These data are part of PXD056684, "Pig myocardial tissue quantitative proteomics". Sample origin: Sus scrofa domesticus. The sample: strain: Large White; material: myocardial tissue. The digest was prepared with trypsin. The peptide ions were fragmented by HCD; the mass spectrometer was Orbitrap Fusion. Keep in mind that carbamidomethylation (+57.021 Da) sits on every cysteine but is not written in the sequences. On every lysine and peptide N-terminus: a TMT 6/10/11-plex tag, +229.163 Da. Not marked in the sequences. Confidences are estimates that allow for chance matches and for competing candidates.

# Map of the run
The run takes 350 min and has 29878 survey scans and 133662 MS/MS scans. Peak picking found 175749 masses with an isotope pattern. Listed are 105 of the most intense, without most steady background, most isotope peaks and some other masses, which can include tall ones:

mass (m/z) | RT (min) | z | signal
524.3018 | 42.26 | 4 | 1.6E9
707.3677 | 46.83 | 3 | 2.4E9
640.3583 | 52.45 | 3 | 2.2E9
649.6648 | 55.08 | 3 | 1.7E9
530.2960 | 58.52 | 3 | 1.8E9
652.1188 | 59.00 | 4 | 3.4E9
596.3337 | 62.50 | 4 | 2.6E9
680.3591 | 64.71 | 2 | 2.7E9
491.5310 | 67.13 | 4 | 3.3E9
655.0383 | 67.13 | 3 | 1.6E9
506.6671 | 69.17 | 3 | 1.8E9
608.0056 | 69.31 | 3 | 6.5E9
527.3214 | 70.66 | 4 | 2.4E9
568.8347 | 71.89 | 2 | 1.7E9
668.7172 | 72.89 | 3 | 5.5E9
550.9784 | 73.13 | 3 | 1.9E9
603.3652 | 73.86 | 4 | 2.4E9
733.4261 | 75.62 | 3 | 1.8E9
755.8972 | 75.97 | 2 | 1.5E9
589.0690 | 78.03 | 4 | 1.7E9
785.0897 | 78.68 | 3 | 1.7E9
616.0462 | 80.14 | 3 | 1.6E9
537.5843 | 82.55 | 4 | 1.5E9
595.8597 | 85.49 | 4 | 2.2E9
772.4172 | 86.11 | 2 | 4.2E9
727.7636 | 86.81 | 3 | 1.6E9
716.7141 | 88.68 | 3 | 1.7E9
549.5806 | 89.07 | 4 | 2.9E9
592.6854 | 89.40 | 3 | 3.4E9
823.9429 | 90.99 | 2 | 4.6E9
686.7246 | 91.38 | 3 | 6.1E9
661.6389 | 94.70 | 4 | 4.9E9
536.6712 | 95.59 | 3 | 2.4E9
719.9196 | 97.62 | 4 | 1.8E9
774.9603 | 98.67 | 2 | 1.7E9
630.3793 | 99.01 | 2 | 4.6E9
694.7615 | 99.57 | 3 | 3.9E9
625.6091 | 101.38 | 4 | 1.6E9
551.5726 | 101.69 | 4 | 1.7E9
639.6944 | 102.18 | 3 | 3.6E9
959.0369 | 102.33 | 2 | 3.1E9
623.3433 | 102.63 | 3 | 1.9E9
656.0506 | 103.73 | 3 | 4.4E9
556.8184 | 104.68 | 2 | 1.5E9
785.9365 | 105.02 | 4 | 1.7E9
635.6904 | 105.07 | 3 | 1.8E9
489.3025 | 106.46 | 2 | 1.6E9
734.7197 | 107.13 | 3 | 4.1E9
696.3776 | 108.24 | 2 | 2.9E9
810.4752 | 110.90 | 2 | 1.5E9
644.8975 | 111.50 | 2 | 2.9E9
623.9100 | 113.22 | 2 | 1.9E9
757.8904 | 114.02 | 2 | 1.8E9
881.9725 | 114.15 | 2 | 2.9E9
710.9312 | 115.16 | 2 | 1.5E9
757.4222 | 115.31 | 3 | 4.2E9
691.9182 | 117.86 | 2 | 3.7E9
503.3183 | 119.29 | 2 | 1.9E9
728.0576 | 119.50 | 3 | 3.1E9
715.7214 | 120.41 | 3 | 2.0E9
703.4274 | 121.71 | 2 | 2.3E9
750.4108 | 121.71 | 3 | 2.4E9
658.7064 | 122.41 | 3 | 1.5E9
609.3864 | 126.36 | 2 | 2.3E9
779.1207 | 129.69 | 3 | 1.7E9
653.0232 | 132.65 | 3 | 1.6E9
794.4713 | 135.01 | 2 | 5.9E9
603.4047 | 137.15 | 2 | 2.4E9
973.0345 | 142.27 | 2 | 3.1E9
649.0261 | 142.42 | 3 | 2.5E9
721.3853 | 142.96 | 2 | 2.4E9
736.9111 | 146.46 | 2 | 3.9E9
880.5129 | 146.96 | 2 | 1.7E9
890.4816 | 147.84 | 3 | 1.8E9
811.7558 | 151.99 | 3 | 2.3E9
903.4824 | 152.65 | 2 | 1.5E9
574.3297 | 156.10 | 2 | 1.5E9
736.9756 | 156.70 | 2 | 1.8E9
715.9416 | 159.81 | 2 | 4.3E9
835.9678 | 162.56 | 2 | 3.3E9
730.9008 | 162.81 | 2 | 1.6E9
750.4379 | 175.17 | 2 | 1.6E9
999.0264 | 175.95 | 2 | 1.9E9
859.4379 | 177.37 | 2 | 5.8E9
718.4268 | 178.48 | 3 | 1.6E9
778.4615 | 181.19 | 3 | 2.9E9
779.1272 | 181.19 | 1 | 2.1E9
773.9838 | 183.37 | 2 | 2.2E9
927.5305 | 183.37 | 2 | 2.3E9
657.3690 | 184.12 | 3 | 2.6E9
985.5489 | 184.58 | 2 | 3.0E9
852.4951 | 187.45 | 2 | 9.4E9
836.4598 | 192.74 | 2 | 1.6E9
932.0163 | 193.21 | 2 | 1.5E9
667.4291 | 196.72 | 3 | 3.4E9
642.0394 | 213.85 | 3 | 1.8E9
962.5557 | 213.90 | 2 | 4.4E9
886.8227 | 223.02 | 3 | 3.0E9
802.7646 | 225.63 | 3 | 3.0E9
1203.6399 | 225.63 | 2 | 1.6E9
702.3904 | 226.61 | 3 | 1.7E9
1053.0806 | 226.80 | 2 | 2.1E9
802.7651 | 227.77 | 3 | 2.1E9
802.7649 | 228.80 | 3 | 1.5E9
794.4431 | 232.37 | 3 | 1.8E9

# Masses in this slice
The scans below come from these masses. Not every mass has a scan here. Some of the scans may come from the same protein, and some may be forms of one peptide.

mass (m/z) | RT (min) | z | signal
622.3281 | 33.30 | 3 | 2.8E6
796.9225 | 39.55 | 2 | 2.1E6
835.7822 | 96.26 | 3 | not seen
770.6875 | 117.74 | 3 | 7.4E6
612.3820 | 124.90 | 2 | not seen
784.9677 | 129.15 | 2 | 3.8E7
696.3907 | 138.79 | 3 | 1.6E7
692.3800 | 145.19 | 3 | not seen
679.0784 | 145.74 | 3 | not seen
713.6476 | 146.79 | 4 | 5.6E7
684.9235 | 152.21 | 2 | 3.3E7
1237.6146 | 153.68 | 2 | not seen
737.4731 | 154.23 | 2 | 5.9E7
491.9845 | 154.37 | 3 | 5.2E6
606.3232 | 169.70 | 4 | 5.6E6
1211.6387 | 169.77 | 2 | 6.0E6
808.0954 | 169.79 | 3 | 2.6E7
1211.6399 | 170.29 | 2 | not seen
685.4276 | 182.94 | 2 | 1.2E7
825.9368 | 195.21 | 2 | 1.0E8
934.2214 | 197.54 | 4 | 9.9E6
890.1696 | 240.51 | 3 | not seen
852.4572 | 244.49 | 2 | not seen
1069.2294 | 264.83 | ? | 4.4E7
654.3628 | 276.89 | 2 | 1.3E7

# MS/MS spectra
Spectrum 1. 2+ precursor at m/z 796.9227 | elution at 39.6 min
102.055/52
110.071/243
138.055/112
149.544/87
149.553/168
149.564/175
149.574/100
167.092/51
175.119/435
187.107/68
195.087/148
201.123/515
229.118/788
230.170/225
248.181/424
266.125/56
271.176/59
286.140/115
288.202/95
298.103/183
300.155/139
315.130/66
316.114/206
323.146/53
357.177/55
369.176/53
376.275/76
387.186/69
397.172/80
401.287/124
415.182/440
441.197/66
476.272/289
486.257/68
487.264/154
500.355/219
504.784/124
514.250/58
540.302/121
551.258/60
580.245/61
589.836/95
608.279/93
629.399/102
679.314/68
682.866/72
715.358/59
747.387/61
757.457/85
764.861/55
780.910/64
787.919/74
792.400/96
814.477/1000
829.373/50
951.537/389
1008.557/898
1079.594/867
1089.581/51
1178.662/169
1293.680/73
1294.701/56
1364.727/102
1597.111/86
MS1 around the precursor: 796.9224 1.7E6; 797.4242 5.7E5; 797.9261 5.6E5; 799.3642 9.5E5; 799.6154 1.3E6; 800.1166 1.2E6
Top hit: unidentified

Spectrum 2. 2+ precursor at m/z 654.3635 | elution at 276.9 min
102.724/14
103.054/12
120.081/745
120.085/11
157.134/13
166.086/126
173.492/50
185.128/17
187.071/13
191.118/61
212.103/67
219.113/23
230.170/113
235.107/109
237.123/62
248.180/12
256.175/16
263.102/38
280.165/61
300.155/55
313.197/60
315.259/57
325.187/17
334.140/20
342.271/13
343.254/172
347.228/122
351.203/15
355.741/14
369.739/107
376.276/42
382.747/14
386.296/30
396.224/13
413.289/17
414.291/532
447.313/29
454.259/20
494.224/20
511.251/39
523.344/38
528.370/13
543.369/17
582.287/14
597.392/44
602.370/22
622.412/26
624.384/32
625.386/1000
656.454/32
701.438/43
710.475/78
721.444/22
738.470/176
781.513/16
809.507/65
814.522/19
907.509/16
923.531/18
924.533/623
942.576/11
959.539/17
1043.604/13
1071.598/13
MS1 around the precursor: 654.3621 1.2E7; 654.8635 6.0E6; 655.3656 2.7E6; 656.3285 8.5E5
Top hit: IAPNLADFAF
Confidence: very high
Alternatives: n/a
Protein: Alpha-1-antitrypsin (SERPINA1, P50447)
Fragment ions:
120.081	immonium F
157.134	internal-LA-CO
166.086	y1
185.128	internal-LA
187.071	internal-AD
212.103	internal-PN
219.113	y2-H2O
230.170	whole tag
235.107	internal-DF-CO
237.123	y2
263.102	internal-DF
300.155	internal-LAD
315.259	a1
325.187	internal-PNL
334.140	internal-ADF
343.254	b1
386.296	a2
396.224	internal-APNL
414.291	b2
511.251	internal-PNLAD
597.392	a4
625.386	b4
710.475	a5
721.444	b5-NH3
738.470	b5
781.513	a6
809.507	b6
907.509	b7-NH3
924.533	b7
1043.604	a8
1071.598	b8

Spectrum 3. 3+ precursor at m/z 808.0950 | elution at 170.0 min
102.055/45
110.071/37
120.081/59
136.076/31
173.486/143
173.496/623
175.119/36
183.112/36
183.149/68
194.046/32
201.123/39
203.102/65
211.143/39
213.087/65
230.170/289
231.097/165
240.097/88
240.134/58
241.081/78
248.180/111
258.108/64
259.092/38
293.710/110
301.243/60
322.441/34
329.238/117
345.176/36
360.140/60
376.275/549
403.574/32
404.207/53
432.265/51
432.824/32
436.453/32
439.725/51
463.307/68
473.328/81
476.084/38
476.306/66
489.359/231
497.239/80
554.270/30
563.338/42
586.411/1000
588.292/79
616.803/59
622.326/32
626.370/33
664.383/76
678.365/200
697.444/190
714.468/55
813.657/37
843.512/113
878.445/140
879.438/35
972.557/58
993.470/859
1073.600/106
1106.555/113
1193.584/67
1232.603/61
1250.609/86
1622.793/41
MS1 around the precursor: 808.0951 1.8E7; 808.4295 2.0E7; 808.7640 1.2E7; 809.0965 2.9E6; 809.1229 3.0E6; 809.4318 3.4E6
Top hit: VFSDEADLSGVTEEQPLK
Confidence: very high
Alternatives: n/a
Protein: Alpha-1-antitrypsin (SERPINA1, P50447)
Fragment ions:
102.055	immonium E
120.081	immonium F
183.112	internal-LS-H2O
183.149	internal-PL-CO
201.123	internal-LS
203.102	internal-TE-CO
211.143	internal-PL
213.087	internal-TE-H2O
230.170	whole tag
231.097	internal-TE
240.097	internal-EQ-H2O
241.081	internal-EE-H2O
258.108	internal-EQ
259.092	internal-EE
293.710	y3(2+)
301.243	a1
329.238	b1
345.176	internal-SGVT
360.140	internal-TEE
376.275	y1
476.306	b2
489.359	y2
563.338	b3
586.411	y3
678.365	b4
697.444	y4-NH3
714.468	y4
843.512	y5
878.445	b6
972.557	y6
993.470	b7
1073.600	y7
1106.555	b8
1193.584	b9
1232.603	b10-H2O
1250.609	b10

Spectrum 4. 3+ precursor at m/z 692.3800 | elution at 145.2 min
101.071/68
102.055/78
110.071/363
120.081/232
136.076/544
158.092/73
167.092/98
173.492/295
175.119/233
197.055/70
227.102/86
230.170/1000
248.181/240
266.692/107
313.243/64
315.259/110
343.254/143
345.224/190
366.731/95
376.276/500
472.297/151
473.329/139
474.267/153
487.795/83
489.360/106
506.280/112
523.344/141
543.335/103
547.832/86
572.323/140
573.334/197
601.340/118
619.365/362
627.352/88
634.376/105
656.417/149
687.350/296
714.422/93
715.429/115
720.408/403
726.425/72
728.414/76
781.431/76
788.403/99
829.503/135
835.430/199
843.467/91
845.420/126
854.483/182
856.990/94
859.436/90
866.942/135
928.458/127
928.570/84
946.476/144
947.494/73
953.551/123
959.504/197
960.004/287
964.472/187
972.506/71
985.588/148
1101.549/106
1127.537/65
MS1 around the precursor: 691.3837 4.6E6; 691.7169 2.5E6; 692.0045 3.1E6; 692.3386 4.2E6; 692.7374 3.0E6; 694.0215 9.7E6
Top hit: IEELEETNRNLQ[Deamidated]K
Confidence: low
Alternatives: IEELEETN[Deamidated]RNLQK - very low; IEELEETNRN[Deamidated]LQK - very low
Protein: Filamin A interacting protein 1 (FILIP1, A0A287A8F1)
Fragment ions, taking the likeliest candidate:
102.055	immonium E
230.170	whole tag
315.259	a1
343.254	b1
376.276	y1
472.297	b2
601.340	b3
714.422	b4
843.467	b5
866.942	y12(2+)
972.506	b6

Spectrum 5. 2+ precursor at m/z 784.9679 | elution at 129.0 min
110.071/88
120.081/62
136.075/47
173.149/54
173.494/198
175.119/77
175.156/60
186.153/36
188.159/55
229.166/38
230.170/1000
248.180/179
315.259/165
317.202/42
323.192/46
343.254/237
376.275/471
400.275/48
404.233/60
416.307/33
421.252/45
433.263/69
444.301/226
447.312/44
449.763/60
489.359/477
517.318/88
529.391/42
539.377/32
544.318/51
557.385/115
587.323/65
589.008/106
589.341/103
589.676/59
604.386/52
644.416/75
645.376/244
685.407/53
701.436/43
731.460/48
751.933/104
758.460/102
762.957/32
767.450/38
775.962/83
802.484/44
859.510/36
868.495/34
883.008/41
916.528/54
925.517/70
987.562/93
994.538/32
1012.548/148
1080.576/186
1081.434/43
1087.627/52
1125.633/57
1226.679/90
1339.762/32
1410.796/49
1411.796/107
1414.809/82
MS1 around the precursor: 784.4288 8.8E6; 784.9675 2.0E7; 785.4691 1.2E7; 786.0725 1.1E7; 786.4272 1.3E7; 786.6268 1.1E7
Top hit: LTISGTYDLK
Confidence: very high
Alternatives: n/a
Protein: Alpha-1-antitrypsin (SERPINA1, P50447)
Fragment ions:
136.075	immonium Y
230.170	whole tag
315.259	a1
343.254	b1
376.275	y1
416.307	a2
444.301	b2
489.359	y2
529.391	a3
539.377	b3-H2O
557.385	b3
604.386	y3
644.416	b4
701.436	b5
767.450	y4
775.962	parent-H2O(2+)
802.484	b6
868.495	y5
925.517	y6
994.538	y7-H2O
1012.548	y7
1080.576	b8
1125.633	y8
1226.679	y9

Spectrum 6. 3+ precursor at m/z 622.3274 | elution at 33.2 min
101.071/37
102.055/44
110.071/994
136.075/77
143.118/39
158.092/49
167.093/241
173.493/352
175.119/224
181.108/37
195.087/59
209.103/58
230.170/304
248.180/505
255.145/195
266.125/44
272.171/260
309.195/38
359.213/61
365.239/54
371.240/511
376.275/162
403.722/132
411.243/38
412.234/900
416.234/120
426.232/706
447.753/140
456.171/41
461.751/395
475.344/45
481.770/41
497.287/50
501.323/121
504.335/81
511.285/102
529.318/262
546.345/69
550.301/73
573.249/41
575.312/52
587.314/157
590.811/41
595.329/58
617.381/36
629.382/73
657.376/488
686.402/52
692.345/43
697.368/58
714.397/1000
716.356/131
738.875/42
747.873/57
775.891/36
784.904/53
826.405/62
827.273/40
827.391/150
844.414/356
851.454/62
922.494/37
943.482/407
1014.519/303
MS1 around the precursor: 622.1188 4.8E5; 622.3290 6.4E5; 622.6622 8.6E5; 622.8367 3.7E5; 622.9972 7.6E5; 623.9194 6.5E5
Top hit: EGLQGHAVQETDVPR
Confidence: very high
Alternatives: n/a
Protein: Alpha-1-antitrypsin (SERPINA1, P50447)
Fragment ions:
101.071	immonium Q
102.055	immonium E
110.071	immonium H
158.092	y1-NH3
167.093	internal-GH-CO
175.119	y1
181.108	internal-HA-CO
195.087	internal-GH
209.103	internal-HA
230.170	whole tag
255.145	y2-NH3
266.125	internal-GHA
272.171	y2
359.213	b1
371.240	y3
416.234	b2
426.232	b6(2+)
461.751	b7(2+)
501.323	a3
511.285	b8(2+)
529.318	b3
575.312	b9(2+)
587.314	y5
629.382	a4
657.376	b4
686.402	a5
697.368	b5-NH3
714.397	b5
716.356	y6
747.873	b12(2+)
826.405	y7-H2O
827.391	y7-NH3
844.414	y7
851.454	b6
922.494	b7
943.482	y8
1014.519	y9

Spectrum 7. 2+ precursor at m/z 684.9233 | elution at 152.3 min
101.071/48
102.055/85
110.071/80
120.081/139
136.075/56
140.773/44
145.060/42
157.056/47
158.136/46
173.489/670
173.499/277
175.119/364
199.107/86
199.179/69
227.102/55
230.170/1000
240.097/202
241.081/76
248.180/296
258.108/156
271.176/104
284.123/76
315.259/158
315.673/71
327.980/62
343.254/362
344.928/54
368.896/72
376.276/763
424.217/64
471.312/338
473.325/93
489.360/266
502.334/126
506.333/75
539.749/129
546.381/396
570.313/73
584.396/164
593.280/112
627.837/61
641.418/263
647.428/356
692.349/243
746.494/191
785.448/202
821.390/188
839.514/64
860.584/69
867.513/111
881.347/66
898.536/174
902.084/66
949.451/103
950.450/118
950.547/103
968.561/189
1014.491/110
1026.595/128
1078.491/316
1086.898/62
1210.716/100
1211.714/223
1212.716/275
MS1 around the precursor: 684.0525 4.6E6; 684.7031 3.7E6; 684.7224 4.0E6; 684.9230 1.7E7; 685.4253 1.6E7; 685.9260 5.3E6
Top hit: LQLGPETLLR
Confidence: very high
Alternatives: n/a
Protein: Alpha-methylacyl-CoA racemase (AMACR, A0A8D1PW39)
Fragment ions:
101.071	immonium Q
102.055	immonium E
175.119	y1
230.170	whole tag
271.176	y2-NH3
284.123	internal-GPE
315.259	a1
343.254	b1
471.312	b2
502.334	y4
584.396	b3
641.418	b4
785.448	y7
839.514	a6
867.513	b6
898.536	y8
950.547	b7-H2O
968.561	b7
1026.595	y9

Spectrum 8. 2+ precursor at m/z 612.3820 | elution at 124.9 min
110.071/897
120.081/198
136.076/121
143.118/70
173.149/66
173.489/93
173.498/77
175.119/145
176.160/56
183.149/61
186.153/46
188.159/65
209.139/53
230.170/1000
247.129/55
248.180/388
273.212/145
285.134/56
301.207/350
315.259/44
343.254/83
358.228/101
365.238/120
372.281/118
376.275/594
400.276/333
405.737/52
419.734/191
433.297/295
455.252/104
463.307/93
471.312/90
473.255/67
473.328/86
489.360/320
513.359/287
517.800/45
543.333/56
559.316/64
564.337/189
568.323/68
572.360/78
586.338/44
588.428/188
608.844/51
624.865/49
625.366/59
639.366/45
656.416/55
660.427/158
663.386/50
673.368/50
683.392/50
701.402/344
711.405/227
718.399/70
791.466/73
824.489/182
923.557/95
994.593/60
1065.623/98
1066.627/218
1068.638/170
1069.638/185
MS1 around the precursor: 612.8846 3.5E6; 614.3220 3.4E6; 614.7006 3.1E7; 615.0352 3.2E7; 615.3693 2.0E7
Top hit: AVLFMGK
Confidence: very high
Alternatives: n/a
Protein: Alpha-1-antitrypsin (SERPINA1, P50447)
Fragment ions:
120.081	immonium F
230.170	whole tag
273.212	a1
301.207	b1
372.281	a2
376.275	y1
400.276	b2
433.297	y2
513.359	b3
564.337	y3
660.427	b4
711.405	y4
791.466	b5
824.489	y5
923.557	y6

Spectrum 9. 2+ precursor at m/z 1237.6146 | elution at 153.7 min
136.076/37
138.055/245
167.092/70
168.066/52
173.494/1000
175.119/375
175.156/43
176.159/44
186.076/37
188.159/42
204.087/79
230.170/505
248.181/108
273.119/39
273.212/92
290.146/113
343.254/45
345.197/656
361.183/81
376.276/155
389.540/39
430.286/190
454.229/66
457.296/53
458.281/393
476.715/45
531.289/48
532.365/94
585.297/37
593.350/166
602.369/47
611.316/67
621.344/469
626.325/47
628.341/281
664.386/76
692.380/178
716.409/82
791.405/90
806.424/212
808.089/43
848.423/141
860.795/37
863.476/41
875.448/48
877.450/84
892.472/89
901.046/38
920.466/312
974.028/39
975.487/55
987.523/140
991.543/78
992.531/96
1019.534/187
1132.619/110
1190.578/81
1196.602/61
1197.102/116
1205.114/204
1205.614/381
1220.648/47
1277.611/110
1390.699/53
Top hit: none found
Seems to contain ions of: DLYANNVLSGGTTM[Oxidation]YPGIADR/2 at m/z 1237.11, with y1 175.119, y2 290.146, y3 361.183, b2 458.281, y5 531.289, b3 621.344, y6 628.341, b4 692.380, y7 791.405, b5 806.424, b6 920.466, b7 1019.534, b8 1132.619

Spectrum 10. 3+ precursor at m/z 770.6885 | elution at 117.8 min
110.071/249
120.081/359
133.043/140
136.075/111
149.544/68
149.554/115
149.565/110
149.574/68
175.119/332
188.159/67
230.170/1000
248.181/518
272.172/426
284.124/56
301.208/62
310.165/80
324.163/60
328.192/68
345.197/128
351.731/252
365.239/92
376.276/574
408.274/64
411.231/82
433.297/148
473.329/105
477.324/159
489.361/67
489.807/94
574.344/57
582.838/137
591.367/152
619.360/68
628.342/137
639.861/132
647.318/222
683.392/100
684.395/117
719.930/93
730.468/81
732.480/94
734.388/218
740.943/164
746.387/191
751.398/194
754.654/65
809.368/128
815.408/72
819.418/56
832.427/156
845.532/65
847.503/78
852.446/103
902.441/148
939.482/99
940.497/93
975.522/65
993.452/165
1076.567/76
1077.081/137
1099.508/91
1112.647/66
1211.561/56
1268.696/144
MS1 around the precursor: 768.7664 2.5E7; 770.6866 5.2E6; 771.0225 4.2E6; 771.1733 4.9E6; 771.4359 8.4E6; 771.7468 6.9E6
Top hit: AWCVSCFACSTCNTK
Confidence: very high
Alternatives: n/a
Protein: LIM and senescent cell antigen-like-containing domain protein 1 (LIMS1, A0A8D1ETT4)
Fragment ions:
120.081	immonium F
133.043	immonium C(cam)
230.170	whole tag
301.208	b1
376.276	y1
477.324	y2
574.344	y3-NH3
591.367	y3
647.318	b3
746.387	b4
751.398	y4
815.408	b5-H2O
852.446	y5
939.482	y6
993.452	b6
1099.508	y7
1211.561	b8

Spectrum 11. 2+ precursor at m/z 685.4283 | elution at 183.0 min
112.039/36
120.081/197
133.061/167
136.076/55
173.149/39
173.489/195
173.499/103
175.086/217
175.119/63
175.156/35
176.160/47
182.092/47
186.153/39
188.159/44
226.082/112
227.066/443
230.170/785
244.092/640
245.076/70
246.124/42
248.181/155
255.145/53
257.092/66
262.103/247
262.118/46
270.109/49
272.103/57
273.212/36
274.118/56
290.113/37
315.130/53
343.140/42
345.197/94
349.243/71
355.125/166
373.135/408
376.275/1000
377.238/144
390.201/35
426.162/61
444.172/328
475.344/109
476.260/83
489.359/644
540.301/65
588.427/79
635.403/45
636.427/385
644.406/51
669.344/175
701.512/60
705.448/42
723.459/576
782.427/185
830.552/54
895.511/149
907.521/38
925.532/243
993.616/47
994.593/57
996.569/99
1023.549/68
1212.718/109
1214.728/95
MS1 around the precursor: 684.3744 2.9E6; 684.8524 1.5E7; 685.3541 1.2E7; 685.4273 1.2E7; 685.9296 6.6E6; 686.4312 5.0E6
Top hit: FYELLVK
Confidence: very high
Alternatives: n/a
Protein: Alpha-methylacyl-CoA racemase (AMACR, A0A8D1PW39)
Fragment ions:
120.081	immonium F
136.076	immonium Y
230.170	whole tag
349.243	a1
376.275	y1
377.238	b1
475.344	y2
540.301	b2
588.427	y3
669.344	b3
701.512	y4
782.427	b4
830.552	y5
895.511	b5
993.616	y6

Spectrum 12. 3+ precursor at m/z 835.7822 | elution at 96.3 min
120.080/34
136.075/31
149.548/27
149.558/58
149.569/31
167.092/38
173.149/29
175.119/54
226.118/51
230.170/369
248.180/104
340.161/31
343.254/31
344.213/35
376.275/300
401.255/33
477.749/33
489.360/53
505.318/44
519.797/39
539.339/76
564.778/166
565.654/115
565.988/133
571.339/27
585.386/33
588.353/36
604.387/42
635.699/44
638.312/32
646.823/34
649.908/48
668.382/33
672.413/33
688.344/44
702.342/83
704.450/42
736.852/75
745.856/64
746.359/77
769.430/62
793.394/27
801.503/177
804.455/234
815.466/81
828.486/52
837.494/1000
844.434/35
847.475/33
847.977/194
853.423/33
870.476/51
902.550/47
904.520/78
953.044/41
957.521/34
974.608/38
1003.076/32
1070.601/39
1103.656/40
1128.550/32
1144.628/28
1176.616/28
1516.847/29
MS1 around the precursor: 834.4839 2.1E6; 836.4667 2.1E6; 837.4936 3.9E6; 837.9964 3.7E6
Top hit: SRGEGPEADFQSLTPSQIK
Confidence: very high
Alternatives: n/a
Protein: DUF4706 domain-containing protein (A0A8D0MAH4)
Fragment ions:
120.080	immonium F
230.170	whole tag
344.213	y4-NH3(2+)
376.275	y1
401.255	y5(2+)
489.360	y2
564.778	b9(2+)
638.312	b10(2+)
702.342	b11(2+)
704.450	y4
736.852	b12-H2O(2+)
745.856	b12(2+)
746.359	b12(2+) M+1
793.394	b13-H2O(2+)
801.503	y5
902.550	y6
1128.550	b9

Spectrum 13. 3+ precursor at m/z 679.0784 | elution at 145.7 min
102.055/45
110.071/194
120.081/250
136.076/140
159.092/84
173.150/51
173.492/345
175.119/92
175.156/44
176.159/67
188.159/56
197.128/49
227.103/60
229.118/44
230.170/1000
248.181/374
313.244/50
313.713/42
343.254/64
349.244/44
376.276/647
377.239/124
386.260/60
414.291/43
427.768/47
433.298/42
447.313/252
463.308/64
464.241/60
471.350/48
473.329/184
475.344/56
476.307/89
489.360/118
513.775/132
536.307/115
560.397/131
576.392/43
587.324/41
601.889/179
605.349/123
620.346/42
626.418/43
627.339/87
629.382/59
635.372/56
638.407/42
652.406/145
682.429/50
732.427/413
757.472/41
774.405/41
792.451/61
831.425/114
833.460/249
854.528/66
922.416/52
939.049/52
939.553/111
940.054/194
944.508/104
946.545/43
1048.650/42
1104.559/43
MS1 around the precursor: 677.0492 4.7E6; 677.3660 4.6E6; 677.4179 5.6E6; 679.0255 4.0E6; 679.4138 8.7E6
Top hit: FVEIDLKPVCK
Confidence: very high
Alternatives: n/a
Protein: LIM and senescent cell antigen-like-containing domain protein 1 (LIMS1, A0A8D1ETT4)
Fragment ions:
102.055	immonium E
120.081	immonium F
230.170	whole tag
349.244	a1
376.276	y1
377.239	b1
476.307	b2
536.307	y2
601.889	y6(2+)
605.349	b3
635.372	y3
652.406	b7(2+)
732.427	y4
833.460	b5
946.545	b6

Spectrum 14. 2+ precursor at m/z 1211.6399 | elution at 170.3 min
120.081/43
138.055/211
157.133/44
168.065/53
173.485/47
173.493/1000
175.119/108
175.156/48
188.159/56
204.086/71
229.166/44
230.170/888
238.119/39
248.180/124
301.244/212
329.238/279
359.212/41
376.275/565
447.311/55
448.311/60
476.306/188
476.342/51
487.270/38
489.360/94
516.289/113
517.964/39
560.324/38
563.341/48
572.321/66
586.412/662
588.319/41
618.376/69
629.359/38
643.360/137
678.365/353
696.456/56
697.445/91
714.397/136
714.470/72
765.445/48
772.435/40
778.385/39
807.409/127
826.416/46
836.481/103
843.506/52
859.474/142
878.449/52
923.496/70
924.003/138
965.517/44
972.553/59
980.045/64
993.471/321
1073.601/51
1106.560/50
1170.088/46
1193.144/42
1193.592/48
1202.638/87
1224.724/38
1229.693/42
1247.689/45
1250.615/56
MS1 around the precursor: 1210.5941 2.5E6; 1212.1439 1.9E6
Same neutral mass as scan 3, at another charge and at about the same time. The peaks in common include scan 3's b10, y1, y2, y3, y4, y5, y6 and y7.
Top hit: VFSDEADLSGVTEEQPLK
Confidence: very high
Alternatives: n/a
Protein: Alpha-1-antitrypsin (SERPINA1, P50447)
Fragment ions:
120.081	immonium F
230.170	whole tag
301.244	a1
329.238	b1
376.275	y1
448.311	a2
476.306	b2
489.360	y2
563.341	b3
586.412	y3
678.365	b4
696.456	y4-H2O
697.445	y4-NH3
714.470	y4
807.409	b5
843.506	y5
878.449	b6
972.553	y6
993.471	b7
1073.601	y7
1106.560	b8
1193.592	b9
1202.638	parent-H2O(2+)
1229.693	y9
1250.615	b10

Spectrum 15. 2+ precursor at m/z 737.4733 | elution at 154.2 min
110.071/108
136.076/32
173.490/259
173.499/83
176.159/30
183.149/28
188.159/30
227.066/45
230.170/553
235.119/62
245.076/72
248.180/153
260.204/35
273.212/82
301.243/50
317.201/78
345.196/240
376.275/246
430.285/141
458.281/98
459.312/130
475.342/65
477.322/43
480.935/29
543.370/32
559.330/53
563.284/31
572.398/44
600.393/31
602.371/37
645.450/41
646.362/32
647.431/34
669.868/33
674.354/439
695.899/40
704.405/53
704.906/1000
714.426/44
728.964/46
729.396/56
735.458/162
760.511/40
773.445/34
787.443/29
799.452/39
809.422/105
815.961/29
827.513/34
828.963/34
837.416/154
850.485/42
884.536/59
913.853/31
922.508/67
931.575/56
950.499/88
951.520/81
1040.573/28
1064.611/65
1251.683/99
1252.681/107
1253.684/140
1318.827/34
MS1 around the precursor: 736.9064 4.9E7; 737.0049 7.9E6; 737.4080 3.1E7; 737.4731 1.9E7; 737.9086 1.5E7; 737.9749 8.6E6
Top hit: SLLGNLGITK
Confidence: very high
Alternatives: n/a
Protein: Alpha-1-antitrypsin (SERPINA1, P50447)
Fragment ions:
230.170	whole tag
317.201	b1
376.275	y1
430.285	b2
459.312	y2-H2O
477.322	y2
543.370	b3
572.398	y3-H2O
600.393	b4
647.431	y4
714.426	b5
728.964	parent-NH3(2+)
760.511	y5
827.513	b6
884.536	b7
931.575	y7

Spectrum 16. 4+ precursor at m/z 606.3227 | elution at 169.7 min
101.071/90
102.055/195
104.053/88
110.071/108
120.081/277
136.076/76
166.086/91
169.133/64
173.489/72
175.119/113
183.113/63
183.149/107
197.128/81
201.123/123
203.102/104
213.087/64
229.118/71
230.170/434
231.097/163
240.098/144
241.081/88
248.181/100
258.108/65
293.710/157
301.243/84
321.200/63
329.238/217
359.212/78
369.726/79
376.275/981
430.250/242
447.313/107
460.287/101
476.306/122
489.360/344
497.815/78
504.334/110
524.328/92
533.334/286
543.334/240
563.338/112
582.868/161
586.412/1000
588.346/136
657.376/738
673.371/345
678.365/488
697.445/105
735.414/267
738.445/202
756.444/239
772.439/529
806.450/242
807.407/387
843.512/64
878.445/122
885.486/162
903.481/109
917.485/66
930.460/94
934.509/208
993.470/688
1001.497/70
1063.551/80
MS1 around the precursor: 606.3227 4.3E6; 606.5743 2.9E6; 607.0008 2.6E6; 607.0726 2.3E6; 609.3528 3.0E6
Same neutral mass as scan 3, in a different charge state and at about the same time. Recurring here: that scan's b4, b6, b7, y1, y2, y3, y3(2+) and y5.
Top hit: VFSDEADLSGVTEEQPLK
Confidence: very high
Alternatives: n/a
Protein: Alpha-1-antitrypsin (SERPINA1, P50447)
Fragment ions:
101.071	immonium Q
102.055	immonium E
120.081	immonium F
183.113	internal-LS-H2O
201.123	internal-LS
203.102	internal-TE-CO
213.087	internal-TE-H2O
229.118	internal-DL
230.170	whole tag
231.097	internal-TE
240.098	internal-EQ-H2O
258.108	internal-EQ
293.710	y3(2+)
301.243	a1
329.238	b1
376.275	y1
476.306	b2
489.360	y2
563.338	b3
586.412	y3
678.365	b4
697.445	y4-NH3
807.407	b5
843.512	y5
878.445	b6
993.470	b7
Probably co-isolated: EAINVEQAFQTIAR/3 at m/z 607.00, with y1 175.119, b2 430.250, y4 460.287, b3 543.334, y5 588.346, b4 657.376, y6 735.414, b5 756.444, y7 806.450, b6 885.486, y8 934.509, y9 1063.551

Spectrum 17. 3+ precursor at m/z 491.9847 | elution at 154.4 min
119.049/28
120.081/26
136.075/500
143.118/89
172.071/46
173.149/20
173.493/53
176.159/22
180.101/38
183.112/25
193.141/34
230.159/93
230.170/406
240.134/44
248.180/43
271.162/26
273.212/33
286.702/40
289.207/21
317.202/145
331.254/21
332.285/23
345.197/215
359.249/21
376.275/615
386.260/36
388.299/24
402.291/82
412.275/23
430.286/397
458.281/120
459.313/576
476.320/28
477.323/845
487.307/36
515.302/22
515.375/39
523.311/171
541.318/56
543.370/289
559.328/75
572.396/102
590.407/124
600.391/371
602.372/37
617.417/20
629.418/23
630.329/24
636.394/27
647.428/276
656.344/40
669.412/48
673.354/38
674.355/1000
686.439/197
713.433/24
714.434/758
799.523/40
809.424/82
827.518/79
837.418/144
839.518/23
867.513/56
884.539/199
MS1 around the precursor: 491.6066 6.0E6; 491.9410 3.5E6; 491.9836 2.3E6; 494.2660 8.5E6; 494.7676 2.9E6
The same neutral mass as scan 15, in a different charge state and at about the same time. The peaks in common include that scan's b3, b4, b5, b6, b7, y1, y2 and y4.
Top hit: SLLGNLGITK
Confidence: very high
Alternatives: n/a
Protein: Alpha-1-antitrypsin (SERPINA1, P50447)
Fragment ions:
172.071	internal-GN
230.159	y2-H2O(2+)
230.170	whole tag
286.702	y3-H2O(2+)
289.207	a1
317.202	b1
359.249	y1-NH3
376.275	y1
402.291	a2
412.275	b2-H2O
430.286	b2
459.313	y2-H2O
477.323	y2
515.375	a3
543.370	b3
572.396	y3-H2O
590.407	y3
600.391	b4
629.418	y4-H2O
647.428	y4
686.439	a5
714.434	b5
799.523	a6
827.518	b6
867.513	b7-NH3
884.539	b7

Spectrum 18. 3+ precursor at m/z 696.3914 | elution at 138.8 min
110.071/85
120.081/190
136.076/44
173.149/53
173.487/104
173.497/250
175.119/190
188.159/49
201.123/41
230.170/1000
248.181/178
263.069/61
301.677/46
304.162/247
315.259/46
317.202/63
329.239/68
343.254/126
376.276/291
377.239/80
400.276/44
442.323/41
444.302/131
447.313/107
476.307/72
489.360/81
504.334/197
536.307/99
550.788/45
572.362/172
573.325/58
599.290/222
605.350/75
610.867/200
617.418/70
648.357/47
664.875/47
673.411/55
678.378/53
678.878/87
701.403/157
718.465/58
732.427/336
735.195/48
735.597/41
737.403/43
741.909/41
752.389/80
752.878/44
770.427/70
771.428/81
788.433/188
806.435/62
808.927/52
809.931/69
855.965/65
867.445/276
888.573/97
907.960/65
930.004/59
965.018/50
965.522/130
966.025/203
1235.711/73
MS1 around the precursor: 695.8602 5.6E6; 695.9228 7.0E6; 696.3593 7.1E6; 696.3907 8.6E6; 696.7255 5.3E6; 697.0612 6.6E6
Top hit: FVEFDMKPVCK
Confidence: very high
Alternatives: n/a
Protein: a variant or close relative of LIM and senescent cell antigen-like-containing domain protein 1 (LIMS1, A0A8D1ETT4)
Fragment ions:
120.081	immonium F
230.170	whole tag
376.276	y1
377.239	b1
476.307	b2
536.307	y2
605.350	b3
610.867	y6(2+)
678.378	b7(2+)
678.878	b7(2+) M+1
732.427	y4
741.909	y8(2+)
806.435	y9(2+)
855.965	y10(2+)
867.445	b5

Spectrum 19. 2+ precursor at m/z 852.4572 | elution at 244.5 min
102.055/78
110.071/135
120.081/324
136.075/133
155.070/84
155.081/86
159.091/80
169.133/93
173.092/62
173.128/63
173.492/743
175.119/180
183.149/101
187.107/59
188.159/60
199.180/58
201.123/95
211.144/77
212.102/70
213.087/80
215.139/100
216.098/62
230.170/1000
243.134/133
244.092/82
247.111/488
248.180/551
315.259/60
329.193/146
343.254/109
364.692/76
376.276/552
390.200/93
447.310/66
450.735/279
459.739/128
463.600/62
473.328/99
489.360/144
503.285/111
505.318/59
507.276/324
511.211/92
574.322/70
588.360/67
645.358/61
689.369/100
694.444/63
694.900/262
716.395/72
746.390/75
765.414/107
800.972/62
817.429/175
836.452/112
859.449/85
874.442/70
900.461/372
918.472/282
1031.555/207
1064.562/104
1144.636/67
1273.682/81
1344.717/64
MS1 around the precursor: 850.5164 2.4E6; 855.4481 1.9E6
Top hit: GTEATGATILEAIPM
Confidence: very high
Alternatives: n/a
Protein: Alpha-1-antitrypsin (SERPINA1, P50447)
Fragment ions:
102.055	immonium E
230.170	whole tag
247.111	y2
689.369	b5
746.390	b6
817.429	b7
900.461	b8-H2O
918.472	b8
1031.555	b9
1144.636	b10
1273.682	b11
1344.717	b12

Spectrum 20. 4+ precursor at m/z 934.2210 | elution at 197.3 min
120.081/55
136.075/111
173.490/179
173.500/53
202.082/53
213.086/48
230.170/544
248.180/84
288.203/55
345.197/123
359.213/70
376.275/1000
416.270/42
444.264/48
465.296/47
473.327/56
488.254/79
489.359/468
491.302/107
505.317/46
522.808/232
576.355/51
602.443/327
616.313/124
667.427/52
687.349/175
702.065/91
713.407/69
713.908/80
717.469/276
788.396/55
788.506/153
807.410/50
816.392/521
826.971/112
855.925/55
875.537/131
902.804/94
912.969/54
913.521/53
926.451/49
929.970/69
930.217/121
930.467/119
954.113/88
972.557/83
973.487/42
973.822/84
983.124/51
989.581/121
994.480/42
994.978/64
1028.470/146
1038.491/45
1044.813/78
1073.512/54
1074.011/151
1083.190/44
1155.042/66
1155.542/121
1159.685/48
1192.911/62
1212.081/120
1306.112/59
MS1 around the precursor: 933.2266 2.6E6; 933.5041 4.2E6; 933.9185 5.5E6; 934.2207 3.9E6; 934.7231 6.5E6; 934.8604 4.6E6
Top hit: no reliable match

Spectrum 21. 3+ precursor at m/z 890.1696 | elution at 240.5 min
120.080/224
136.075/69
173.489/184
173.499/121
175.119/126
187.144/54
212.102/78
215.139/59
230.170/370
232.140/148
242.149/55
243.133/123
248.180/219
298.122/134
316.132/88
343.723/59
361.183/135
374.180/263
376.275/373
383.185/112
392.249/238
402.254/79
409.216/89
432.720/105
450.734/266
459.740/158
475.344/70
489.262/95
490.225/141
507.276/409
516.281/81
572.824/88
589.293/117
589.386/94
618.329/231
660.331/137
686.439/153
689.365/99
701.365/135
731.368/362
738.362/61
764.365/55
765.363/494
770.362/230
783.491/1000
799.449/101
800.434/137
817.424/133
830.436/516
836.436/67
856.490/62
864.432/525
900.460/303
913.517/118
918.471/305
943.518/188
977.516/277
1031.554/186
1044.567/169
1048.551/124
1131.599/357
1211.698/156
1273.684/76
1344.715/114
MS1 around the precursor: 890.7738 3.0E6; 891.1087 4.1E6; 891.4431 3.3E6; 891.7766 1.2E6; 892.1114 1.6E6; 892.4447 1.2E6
Relative to scan 19, the neutral mass is about 964.59 Da heavier. The peaks in common include scan 19's b5, b7, b8, b9, b11 and b12. Moved by the same mass: that scan's y2 to 1211.698 (y9 here).
Top hit: GTEATGATILEAIPMSIPPNVK
Confidence: very high
Alternatives: n/a
Protein: Alpha-1-antitrypsin (SERPINA1, P50447)
Fragment ions:
230.170	whole tag
298.122	internal-PMS-H2O
316.132	internal-PMS
343.723	y4(2+)
376.275	y1
392.249	y5(2+)
475.344	y2
589.386	y3
686.439	y4
689.365	b5
783.491	y5
817.424	b7
900.460	b8-H2O
918.471	b8
1031.554	b9
1211.698	y9
1273.684	b11
1344.715	b12
Probably co-isolated: TASEM[Oxidation]VLADDNFSTIVAAVEEGR/3 at m/z 890.77, with y1 175.119, y2 232.140, y3 361.183, b2 402.254, y4 490.225, y5 589.293, b4 618.329, y6 660.331, y7 731.368, b5 765.363, y8 830.436, b6 864.432, y9 943.518, b7 977.516, y10 1044.567, b8 1048.551, y11 1131.599

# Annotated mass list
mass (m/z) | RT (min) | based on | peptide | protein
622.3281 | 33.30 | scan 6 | EGLQGHAVQETDVPR | SERPINA1
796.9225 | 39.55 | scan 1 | not assigned | -
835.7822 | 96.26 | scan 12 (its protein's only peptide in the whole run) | SRGEGPEADFQSLTPSQIK | DUF4706 domain-containing protein (A0A8D0MAH4) (rests on one peptide)
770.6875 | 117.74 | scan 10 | AWCVSCFACSTCNTK | LIMS1
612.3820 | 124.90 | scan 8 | AVLFMGK | SERPINA1
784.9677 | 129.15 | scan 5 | LTISGTYDLK | SERPINA1
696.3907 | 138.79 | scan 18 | FVEFDMKPVCK | a variant or close relative of LIMS1
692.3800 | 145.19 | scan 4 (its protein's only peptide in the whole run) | IEELEETNRNLQ[Deamidated]K (site uncertain) | FILIP1 (rests on one peptide)
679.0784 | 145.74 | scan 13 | FVEIDLKPVCK | LIMS1
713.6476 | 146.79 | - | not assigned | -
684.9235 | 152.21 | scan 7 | LQLGPETLLR | AMACR
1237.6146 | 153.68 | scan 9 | not assigned | -
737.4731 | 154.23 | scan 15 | SLLGNLGITK | SERPINA1
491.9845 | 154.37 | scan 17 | SLLGNLGITK | SERPINA1
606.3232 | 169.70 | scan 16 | VFSDEADLSGVTEEQPLK | SERPINA1
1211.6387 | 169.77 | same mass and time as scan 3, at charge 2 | VFSDEADLSGVTEEQPLK | SERPINA1
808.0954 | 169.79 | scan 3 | VFSDEADLSGVTEEQPLK | SERPINA1
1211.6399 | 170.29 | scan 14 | VFSDEADLSGVTEEQPLK | SERPINA1
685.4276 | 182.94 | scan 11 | FYELLVK | AMACR
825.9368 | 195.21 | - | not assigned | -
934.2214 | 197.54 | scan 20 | not assigned | -
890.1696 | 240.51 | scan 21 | GTEATGATILEAIPMSIPPNVK | SERPINA1
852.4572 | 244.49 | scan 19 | GTEATGATILEAIPM | SERPINA1
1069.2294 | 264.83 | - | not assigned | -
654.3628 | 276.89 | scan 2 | IAPNLADFAF | SERPINA1

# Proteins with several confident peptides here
- Scans 2, 3, 5, 6, 8, 14, 15, 16, 17, 19 and 21: 8 peptides of Alpha-1-antitrypsin (SERPINA1, P50447). These scans cover residues 25-39, 53-62, 318-355, 371-392 and 408-414 of its 421 residues.
- Scans 7 and 11: 2 peptides of Alpha-methylacyl-CoA racemase (AMACR, A0A8D1PW39). These scans cover residues 92-101 and 244-250 of its 386 residues.
- Scans 10, 13 and 18: 3 peptides of LIM and senescent cell antigen-like-containing domain protein 1 (LIMS1, A0A8D1ETT4) or of its close relatives.